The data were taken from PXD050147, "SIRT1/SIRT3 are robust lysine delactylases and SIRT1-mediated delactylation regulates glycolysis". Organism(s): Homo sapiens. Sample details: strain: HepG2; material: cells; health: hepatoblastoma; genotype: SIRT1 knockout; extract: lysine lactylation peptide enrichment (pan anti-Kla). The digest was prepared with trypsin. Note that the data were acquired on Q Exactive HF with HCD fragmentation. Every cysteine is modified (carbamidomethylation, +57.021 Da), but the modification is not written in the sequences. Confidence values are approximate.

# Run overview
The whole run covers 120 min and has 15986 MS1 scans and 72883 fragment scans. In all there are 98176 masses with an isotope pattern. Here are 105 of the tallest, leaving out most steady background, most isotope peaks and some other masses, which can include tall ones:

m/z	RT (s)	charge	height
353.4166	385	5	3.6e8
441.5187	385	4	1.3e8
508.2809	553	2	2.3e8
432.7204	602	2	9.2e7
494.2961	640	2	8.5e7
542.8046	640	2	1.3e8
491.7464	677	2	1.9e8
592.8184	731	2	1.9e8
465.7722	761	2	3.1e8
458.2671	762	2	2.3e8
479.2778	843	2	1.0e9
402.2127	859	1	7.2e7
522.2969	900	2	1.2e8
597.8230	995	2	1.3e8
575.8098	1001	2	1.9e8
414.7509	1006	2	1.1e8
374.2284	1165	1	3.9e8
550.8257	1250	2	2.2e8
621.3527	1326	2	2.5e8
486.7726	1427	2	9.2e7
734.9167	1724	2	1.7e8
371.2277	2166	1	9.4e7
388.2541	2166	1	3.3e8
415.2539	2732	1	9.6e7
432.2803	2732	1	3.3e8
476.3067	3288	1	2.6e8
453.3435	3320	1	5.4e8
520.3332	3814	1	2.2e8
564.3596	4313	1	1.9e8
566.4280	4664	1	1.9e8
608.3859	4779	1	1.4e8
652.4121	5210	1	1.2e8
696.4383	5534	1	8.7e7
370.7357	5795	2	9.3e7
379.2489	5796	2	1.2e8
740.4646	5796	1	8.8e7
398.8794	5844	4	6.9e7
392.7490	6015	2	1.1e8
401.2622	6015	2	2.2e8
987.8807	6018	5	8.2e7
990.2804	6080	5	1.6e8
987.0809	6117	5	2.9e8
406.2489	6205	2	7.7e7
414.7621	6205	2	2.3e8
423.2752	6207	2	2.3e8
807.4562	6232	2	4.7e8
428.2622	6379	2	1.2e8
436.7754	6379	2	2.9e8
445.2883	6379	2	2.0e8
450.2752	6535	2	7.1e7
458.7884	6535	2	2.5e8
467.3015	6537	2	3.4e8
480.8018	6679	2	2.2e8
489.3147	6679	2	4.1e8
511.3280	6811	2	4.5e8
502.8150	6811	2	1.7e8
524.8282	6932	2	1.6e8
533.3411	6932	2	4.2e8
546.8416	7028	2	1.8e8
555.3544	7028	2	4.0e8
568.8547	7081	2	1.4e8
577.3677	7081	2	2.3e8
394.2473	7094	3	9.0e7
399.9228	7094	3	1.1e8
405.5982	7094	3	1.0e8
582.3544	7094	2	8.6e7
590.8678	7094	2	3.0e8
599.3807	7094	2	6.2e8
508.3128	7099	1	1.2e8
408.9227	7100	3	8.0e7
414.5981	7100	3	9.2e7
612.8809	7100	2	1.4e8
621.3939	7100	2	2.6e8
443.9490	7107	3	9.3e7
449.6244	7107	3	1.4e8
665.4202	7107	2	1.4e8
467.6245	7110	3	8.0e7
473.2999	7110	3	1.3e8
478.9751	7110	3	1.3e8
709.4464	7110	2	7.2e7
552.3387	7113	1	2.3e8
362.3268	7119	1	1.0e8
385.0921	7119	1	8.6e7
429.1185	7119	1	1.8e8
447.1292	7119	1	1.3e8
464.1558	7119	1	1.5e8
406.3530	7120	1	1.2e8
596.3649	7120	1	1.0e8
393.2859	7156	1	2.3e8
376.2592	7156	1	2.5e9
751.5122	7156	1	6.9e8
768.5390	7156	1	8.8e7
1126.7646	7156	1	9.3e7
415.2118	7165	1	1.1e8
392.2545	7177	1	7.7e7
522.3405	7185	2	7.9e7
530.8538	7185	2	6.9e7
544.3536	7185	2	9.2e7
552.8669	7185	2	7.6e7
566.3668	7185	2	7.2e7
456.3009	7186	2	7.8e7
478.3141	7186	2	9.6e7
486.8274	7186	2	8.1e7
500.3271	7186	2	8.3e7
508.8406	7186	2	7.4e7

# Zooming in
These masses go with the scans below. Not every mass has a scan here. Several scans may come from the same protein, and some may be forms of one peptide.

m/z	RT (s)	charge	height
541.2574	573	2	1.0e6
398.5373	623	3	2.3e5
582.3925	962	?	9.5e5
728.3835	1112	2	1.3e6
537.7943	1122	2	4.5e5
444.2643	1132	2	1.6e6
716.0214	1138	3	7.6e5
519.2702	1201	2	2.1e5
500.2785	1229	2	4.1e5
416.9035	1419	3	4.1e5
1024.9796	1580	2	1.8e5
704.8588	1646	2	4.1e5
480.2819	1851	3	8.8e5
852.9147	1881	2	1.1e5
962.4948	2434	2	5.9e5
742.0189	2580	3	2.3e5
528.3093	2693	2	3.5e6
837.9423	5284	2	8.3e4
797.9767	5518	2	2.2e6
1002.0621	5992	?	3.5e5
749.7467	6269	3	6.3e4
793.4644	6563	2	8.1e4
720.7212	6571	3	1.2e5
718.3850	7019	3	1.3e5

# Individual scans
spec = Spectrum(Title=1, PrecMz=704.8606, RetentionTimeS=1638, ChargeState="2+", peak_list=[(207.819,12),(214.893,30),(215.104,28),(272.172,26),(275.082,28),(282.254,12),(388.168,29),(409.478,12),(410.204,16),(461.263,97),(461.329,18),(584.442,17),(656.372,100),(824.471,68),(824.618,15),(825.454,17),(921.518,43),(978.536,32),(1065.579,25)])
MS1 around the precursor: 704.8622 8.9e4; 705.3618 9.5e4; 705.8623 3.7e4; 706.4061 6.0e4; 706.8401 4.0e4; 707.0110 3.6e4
Best match: VDESGPPAPSK(lac)PR (favoured)
Interpreted peaks: 656.372 (y5), 461.263 (y8++), 824.471 (y7), 921.518 (y8), 978.536 (y9), 215.104 (b2), 272.172 (y2), 1065.579 (y10)

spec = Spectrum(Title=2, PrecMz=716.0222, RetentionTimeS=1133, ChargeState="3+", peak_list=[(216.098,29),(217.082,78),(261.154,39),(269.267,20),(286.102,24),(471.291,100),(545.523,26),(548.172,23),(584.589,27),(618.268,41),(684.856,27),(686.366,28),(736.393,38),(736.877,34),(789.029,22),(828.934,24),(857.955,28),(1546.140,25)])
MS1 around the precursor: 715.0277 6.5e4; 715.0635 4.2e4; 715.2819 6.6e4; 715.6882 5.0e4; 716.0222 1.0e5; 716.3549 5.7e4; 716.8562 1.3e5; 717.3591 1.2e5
Best match: SESQGNATK(lac)NDDLNKPINK isolated at M+1 (outside chance); alternatively SESQGNATKNDDLNK(lac)PINK isolated at M+1 (outside chance)
Same sequence; the site is what is uncertain.
Interpreted peaks, taking the likeliest candidate: 471.291 (y4), 217.082 (b2), 261.154 (y2), 736.393 (y12++), 216.098 (internal SQ), 828.934 (y14++), 286.102 (b3-H2O)

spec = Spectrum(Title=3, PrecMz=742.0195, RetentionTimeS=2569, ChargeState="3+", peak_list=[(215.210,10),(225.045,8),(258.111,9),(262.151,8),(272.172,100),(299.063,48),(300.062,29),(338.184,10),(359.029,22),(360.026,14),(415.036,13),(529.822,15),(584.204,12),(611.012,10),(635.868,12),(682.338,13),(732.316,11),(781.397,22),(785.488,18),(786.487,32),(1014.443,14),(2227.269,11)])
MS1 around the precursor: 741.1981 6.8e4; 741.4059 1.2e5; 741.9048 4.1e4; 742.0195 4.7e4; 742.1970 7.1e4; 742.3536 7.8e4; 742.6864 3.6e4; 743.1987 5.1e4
Best match: K(lac)HCIAVIDSNPGQEESDPR (uncertain)
Interpreted peaks: 272.172 (y2), 781.397 (b6), 1014.443 (y9), 682.338 (b5), 732.316 (y6), 338.184 (b2)

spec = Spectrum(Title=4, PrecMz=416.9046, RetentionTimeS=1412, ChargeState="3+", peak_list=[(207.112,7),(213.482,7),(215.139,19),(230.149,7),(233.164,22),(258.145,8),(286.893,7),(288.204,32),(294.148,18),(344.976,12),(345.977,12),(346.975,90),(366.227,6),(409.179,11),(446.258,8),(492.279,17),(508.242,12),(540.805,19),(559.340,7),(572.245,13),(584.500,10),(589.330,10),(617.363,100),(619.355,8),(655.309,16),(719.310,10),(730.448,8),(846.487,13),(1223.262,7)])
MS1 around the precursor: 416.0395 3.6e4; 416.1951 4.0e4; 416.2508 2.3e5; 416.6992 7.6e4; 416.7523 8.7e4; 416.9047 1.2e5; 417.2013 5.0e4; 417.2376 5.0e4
Best match: APPHSK(lac)IGLEK (probable)
Interpreted peaks: 540.805 (y9++), 492.279 (y8++), 846.487 (y7), 589.330 (y10++), 446.258 (y4), 258.145 (y2-H2O), 559.340 (y5)

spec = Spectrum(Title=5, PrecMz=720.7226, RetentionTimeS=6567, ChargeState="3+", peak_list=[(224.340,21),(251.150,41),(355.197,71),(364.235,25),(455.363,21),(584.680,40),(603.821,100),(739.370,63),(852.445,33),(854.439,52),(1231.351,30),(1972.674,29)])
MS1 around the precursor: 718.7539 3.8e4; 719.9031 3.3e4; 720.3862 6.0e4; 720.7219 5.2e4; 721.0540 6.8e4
Best match: IHLFDIDVPGK(lac)ITFQESK isolated at M+1 (uncertain)
Interpreted peaks: 603.821 (y10++), 355.197 (internal PGK(lac)), 854.439 (b7), 251.150 (b2), 852.445 (y7), 364.235 (b3)

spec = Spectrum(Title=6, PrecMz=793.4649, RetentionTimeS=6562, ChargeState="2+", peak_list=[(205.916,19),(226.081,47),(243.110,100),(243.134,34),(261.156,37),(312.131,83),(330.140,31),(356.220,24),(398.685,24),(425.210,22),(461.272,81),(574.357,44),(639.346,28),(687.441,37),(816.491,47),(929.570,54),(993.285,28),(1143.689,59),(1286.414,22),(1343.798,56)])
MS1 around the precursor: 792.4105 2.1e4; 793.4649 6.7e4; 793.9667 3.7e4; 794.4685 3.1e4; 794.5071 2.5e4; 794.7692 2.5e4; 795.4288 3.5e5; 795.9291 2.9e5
Best match: NQSLTLIELLK(lac)NK (probable)
Interpreted peaks: 243.110 (b2), 312.131 (b3-H2O), 461.272 (y3), 1143.689 (y9), 1343.798 (y11), 929.570 (y7), 226.081 (b2-NH3), 816.491 (y6), 574.357 (y4), 687.441 (y5), 261.156 (y2), 243.134 (internal IE), 330.140 (b3), 639.346 (b6-H2O), 356.220 (internal LIE), 425.210 (b4-H2O)

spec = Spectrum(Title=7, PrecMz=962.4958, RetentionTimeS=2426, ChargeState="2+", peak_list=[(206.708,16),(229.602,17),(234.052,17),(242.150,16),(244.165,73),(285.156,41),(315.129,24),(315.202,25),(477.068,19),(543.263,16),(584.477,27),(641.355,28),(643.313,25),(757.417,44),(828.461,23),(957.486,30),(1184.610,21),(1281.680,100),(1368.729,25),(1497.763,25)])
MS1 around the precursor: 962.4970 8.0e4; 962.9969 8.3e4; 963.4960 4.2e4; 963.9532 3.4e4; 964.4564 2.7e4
Best match: AAVGQESPGGLEAGNAK(lac)APK (favoured)
Interpreted peaks: 1281.680 (y13), 244.165 (y2), 757.417 (y7), 285.156 (internal VGQ), 957.486 (y9), 641.355 (y13++), 1368.729 (y14), 315.202 (y3), 1497.763 (y15), 643.313 (b7), 315.129 (internal GQE), 828.461 (y8), 1184.610 (y12), 242.150 (b3)

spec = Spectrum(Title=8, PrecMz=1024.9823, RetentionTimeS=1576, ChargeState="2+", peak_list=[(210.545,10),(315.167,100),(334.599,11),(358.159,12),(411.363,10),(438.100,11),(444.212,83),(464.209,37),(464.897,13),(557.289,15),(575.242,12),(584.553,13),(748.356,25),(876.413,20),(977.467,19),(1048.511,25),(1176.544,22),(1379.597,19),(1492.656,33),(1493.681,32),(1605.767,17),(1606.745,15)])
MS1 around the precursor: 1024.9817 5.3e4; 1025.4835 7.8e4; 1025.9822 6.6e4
Best match: NK(lac)EINSDQATQGNISSDR (favoured)
Interpreted peaks: 315.167 (b2), 444.212 (b3), 464.209 (y4), 1492.656 (y14), 748.356 (y7), 1048.511 (y10), 1176.544 (y11), 876.413 (y8), 977.467 (y9), 1605.767 (y15), 557.289 (b4)

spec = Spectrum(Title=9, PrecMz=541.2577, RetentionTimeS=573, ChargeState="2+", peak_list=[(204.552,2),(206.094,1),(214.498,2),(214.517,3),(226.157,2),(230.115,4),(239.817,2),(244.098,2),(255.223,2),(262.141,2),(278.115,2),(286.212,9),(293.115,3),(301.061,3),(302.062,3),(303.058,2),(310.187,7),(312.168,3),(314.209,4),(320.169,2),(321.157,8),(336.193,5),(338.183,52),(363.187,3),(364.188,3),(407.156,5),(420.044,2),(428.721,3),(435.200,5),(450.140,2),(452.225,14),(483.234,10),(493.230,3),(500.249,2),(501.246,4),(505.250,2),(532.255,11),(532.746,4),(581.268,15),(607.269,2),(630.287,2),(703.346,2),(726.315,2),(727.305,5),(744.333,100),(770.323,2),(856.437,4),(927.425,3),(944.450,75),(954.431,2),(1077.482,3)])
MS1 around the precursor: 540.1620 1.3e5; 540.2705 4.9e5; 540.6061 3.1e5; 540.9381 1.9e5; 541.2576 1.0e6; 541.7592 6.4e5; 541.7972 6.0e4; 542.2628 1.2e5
Best match: HK(lac)YENYR (probable)
Interpreted peaks: 744.333 (b5), 944.450 (y6), 338.183 (b2), 581.268 (y4), 452.225 (y3), 532.255 (precursor-H2O++), 483.234 (b3-H2O), 321.157 (b2-NH3), 310.187 (a2), 727.305 (b5-NH3), 407.156 (internal YEN), 336.193 (internal K(lac)Y-CO), 435.200 (y3-NH3), 532.746 (precursor-NH3++), 501.246 (b3), 927.425 (y6-NH3), 364.188 (internal K(lac)Y), 493.230 (internal K(lac)YE), 293.115 (internal YE), 726.315 (b5-H2O), 630.287 (b4), 320.169 (b2-H2O), 607.269 (internal K(lac)YEN), 278.115 (internal NY)

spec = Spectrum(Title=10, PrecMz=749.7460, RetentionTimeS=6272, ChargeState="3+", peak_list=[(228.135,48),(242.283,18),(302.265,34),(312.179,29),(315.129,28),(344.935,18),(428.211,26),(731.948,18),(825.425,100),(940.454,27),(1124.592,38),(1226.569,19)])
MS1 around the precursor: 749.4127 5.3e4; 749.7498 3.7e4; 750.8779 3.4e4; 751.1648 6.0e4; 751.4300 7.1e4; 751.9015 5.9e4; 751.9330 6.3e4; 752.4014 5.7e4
Best match: INEAIVAVQAIIADPK(lac)TDHR isolated at M+1 (uncertain)
Interpreted peaks: 825.425 (y6), 228.135 (b2), 312.179 (y2), 315.129 (internal NEA), 940.454 (y7)

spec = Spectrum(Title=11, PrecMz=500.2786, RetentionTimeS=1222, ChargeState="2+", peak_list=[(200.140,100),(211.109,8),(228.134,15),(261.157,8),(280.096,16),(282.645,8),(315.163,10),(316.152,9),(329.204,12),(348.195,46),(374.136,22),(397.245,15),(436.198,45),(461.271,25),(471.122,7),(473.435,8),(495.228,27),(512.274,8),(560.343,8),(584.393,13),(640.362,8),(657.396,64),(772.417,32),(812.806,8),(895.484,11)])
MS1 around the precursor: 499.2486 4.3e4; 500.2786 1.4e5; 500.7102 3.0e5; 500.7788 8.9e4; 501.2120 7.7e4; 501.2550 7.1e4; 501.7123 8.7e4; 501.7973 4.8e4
Best match: NIDPVK(lac)NK (probable)
Interpreted peaks: 200.140 (a2), 657.396 (y5), 772.417 (y6), 461.271 (y3), 397.245 (internal PVK(lac)), 228.134 (b2), 329.204 (y5++), 315.163 (a3), 512.274 (internal DPVK(lac)), 640.362 (y5-NH3), 560.343 (y4), 211.109 (b2-NH3), 261.157 (y2)

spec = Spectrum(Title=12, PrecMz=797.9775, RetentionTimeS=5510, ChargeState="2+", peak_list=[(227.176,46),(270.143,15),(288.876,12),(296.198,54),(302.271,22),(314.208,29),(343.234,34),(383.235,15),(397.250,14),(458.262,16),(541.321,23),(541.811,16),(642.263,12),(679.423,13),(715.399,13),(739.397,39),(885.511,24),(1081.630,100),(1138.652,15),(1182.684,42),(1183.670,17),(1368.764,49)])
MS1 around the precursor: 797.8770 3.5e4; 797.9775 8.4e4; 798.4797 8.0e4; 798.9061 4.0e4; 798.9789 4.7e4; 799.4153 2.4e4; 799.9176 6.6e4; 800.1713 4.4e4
Best match: IISVTPVK(lac)NIDPVK (favoured)
Interpreted peaks: 1081.630 (y9), 296.198 (b3-H2O), 1368.764 (y12), 227.176 (b2), 1182.684 (y10), 739.397 (internal PVK(lac)NID), 343.234 (y3), 314.208 (b3), 885.511 (y7), 541.321 (y9++), 458.262 (y4)

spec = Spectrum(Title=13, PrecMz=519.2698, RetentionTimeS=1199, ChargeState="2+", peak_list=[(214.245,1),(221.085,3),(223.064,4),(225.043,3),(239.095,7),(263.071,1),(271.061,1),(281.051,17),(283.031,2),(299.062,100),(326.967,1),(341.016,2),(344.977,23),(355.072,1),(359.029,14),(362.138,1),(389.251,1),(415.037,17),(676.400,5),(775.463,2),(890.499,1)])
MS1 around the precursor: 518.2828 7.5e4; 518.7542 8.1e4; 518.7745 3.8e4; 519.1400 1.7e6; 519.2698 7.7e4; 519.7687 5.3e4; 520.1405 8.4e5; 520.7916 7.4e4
Best match: M(ox)DVSK(lac)ITR (uncertain)
Interpreted peaks: 676.400 (y5), 775.463 (y6), 890.499 (y7), 263.071 (b2), 389.251 (y3), 362.138 (b3)

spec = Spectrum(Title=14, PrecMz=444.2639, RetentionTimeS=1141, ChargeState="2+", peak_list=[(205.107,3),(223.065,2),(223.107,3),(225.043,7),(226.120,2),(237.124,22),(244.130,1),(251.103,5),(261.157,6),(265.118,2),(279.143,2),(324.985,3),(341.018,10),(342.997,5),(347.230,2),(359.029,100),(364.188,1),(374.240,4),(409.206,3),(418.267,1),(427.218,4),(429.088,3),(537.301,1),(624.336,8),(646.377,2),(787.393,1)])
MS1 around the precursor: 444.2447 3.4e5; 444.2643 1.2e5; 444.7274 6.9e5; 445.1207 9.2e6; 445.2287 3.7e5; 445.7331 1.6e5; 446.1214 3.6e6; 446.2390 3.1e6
Best match: LQDLAK(lac)K (outside chance); alternatively LQDLAKK(lac) (outside chance)
Same sequence; the site is what is uncertain.
Interpreted peaks, taking the likeliest candidate: 347.230 (y2), 646.377 (y5), 418.267 (y3)

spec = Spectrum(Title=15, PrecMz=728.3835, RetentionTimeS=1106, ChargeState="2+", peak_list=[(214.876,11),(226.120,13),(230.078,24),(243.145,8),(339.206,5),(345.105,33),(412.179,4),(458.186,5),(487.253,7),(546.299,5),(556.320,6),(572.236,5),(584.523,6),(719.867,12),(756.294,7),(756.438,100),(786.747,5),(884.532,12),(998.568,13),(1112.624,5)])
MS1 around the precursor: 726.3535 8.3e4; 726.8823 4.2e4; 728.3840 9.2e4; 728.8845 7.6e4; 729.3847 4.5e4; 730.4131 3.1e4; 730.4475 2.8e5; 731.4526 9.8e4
Best match: NDDLNKPINK(lac)GR (favoured)
Interpreted peaks: 756.438 (y6), 345.105 (b3), 230.078 (b2), 998.568 (y8), 719.867 (precursor-NH3++), 884.532 (y7), 243.145 (internal NK), 458.186 (b4), 572.236 (b5), 546.299 (y4)

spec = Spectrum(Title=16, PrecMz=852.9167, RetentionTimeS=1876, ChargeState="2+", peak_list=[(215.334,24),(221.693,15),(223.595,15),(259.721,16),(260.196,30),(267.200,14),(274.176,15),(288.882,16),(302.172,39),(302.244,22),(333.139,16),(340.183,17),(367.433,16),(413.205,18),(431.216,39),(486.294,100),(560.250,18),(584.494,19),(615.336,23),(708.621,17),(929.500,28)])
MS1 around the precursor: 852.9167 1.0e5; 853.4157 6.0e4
Best match: K(lac)TEESESQVEPEIK (probable)
Interpreted peaks: 486.294 (y4), 431.216 (b3), 302.172 (b2), 260.196 (y2), 929.500 (y8), 615.336 (y5), 560.250 (b4), 413.205 (b3-H2O), 274.176 (a2)

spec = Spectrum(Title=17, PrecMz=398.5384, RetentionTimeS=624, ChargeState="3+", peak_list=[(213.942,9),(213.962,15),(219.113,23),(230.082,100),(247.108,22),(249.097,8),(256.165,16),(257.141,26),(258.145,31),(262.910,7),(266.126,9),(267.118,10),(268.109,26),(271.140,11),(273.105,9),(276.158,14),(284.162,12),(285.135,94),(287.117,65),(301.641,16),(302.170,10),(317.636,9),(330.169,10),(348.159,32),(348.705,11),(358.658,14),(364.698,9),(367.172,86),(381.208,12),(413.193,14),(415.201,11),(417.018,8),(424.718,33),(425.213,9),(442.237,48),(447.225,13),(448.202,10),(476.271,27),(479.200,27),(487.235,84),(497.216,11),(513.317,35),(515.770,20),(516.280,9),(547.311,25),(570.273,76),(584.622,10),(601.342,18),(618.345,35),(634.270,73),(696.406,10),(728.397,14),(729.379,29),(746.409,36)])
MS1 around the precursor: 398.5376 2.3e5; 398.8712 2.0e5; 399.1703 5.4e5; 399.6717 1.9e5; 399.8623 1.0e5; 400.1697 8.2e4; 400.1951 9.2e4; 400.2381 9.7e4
Best match: YFHQAAK(lac)EK (probable)
Interpreted peaks: 442.237 (y7++), 746.409 (y6), 618.345 (y5), 258.145 (y2-H2O), 729.379 (y6-NH3), 476.271 (y3), 547.311 (y4), 515.770 (y8++), 728.397 (y6-H2O), 276.158 (y2), 413.193 (internal FHQ), 271.140 (internal QAA), 448.202 (b3), 364.698 (y6-H2O++)

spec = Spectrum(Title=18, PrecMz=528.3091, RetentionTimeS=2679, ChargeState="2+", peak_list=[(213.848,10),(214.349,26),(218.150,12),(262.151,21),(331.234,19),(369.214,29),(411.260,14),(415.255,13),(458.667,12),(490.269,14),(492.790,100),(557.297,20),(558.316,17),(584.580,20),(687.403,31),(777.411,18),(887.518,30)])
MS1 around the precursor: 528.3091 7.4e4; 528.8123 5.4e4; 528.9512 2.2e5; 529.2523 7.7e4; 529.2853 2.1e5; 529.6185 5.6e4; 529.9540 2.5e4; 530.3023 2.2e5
Best match: APK(lac)LQDLAK (probable)
Interpreted peaks: 492.790 (y8++), 687.403 (y6), 887.518 (y7), 369.214 (b3), 557.297 (y5-NH3), 331.234 (y3), 411.260 (internal PK(lac)L), 218.150 (y2)

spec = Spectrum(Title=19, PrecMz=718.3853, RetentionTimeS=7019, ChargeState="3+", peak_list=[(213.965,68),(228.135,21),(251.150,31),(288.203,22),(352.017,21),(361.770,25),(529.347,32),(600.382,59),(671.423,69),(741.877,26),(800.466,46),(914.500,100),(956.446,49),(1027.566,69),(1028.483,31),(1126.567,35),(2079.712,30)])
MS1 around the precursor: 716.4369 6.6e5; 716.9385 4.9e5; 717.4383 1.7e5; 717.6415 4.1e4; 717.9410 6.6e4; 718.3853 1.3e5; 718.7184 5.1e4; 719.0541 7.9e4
Best match: HILGFDTGDAVLNEAAQILR (probable)
Interpreted peaks: 914.500 (y8), 671.423 (y6), 600.382 (y5), 956.446 (b9), 800.466 (y7), 1126.567 (b11), 529.347 (y4), 251.150 (b2), 741.877 (b14++), 288.203 (y2), 228.135 (internal LN)

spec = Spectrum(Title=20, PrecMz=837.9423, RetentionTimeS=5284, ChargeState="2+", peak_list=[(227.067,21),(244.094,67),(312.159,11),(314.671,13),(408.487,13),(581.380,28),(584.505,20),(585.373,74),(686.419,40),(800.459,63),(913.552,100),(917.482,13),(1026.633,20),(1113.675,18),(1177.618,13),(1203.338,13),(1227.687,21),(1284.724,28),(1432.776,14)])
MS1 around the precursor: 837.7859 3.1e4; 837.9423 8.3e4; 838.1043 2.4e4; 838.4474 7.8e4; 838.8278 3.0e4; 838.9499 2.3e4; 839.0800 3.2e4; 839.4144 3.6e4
Best match: DQFGNSIINTPLK(lac)R (probable)
Interpreted peaks: 913.552 (y7), 585.373 (y4), 244.094 (b2), 800.459 (y6), 686.419 (y5), 1284.724 (y11), 227.067 (b2-NH3), 1227.687 (y10), 1026.633 (y8), 1113.675 (y9)

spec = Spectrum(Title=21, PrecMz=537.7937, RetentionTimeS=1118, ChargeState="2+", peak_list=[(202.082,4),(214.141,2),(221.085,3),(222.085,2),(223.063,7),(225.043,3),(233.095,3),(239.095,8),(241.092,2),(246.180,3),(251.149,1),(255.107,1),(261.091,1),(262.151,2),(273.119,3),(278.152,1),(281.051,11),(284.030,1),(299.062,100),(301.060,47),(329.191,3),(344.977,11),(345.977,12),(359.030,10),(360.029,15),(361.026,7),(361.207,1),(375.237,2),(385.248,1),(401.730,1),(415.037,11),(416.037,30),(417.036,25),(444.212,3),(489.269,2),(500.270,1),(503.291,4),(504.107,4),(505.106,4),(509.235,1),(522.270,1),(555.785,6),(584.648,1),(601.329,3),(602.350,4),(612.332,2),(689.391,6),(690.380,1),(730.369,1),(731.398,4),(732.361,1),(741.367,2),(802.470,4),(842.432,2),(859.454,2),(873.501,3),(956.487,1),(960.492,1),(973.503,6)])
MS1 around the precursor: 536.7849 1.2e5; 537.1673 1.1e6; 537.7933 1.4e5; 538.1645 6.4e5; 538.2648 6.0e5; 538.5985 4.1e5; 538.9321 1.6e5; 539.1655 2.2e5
Best match: NSALK(lac)QDVK (uncertain)
Interpreted peaks: 202.082 (b2), 802.470 (y6), 246.180 (y2), 273.119 (b3), 873.501 (y7), 489.269 (y4), 361.207 (y3), 255.107 (b3-H2O)

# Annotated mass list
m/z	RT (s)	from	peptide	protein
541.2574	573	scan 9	HK(lac)YENYR	ZNF644
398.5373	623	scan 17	YFHQAAK(lac)EK	ZNF644
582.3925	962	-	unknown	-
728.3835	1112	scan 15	NDDLNKPINK(lac)GR (uncertain)	PDS5A, if the peptide is right
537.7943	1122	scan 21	NSALK(lac)QDVK (only a guess)	ZNF644, if the peptide is right
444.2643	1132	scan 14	LQDLAK(lac)K (only a guess)	PDS5A, if the peptide is right
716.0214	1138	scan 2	SESQGNATK(lac)NDDLNKPINK isolated at M+1 (only a guess)	PDS5A, if the peptide is right
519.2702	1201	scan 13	M(ox)DVSK(lac)ITR (only a guess)	ZNF644, if the peptide is right
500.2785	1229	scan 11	NIDPVK(lac)NK	PDS5A
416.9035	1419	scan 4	APPHSK(lac)IGLEK	ZNF644
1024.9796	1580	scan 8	NK(lac)EINSDQATQGNISSDR (uncertain)	PDS5A, if the peptide is right
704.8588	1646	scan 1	VDESGPPAPSK(lac)PR (uncertain)	PDS5A, if the peptide is right
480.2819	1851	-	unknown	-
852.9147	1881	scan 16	K(lac)TEESESQVEPEIK	SENP6
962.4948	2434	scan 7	AAVGQESPGGLEAGNAK(lac)APK (uncertain)	PDS5A, if the peptide is right
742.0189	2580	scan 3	K(lac)HCIAVIDSNPGQEESDPR (only a guess)	SENP6, if the peptide is right
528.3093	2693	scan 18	APK(lac)LQDLAK	PDS5A
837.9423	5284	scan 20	DQFGNSIINTPLK(lac)R	SENP6
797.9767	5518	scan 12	IISVTPVK(lac)NIDPVK (uncertain)	PDS5A, if the peptide is right
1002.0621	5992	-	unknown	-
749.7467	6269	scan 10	INEAIVAVQAIIADPK(lac)TDHR isolated at M+1 (only a guess)	RTRAF, if the peptide is right
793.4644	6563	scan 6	NQSLTLIELLK(lac)NK	ZNF644
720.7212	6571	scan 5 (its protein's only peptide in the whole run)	IHLFDIDVPGK(lac)ITFQESK isolated at M+1 (only a guess)	NIT2, if the peptide is right (rests on one peptide)
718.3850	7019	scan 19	HILGFDTGDAVLNEAAQILR	RTRAF

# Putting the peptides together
- Scans 4, 6, 9 and 17: 4 peptides of Zinc finger protein 644 (ZNF644, Q9H582). These scans cover residues 279-289, 721-729, 742-748 and 1166-1178 of its 1327 residues. Scans 13 and 21 may belong here too.
- Scans 11 and 18: 2 peptides of Sister chromatid cohesion protein PDS5 homolog A (PDS5A, Q29RF7). These scans cover residues 1212-1219 and 1316-1324 of its 1337 residues. Scans 1, 2, 7, 8, 12, 14 and 15 may belong here too.
- Scans 16 and 20: 2 peptides of Sentrin-specific protease 6 (SENP6, Q9GZR1). These scans cover residues 189-202 and 407-420 of its 1112 residues. Scan 3 may belong here too.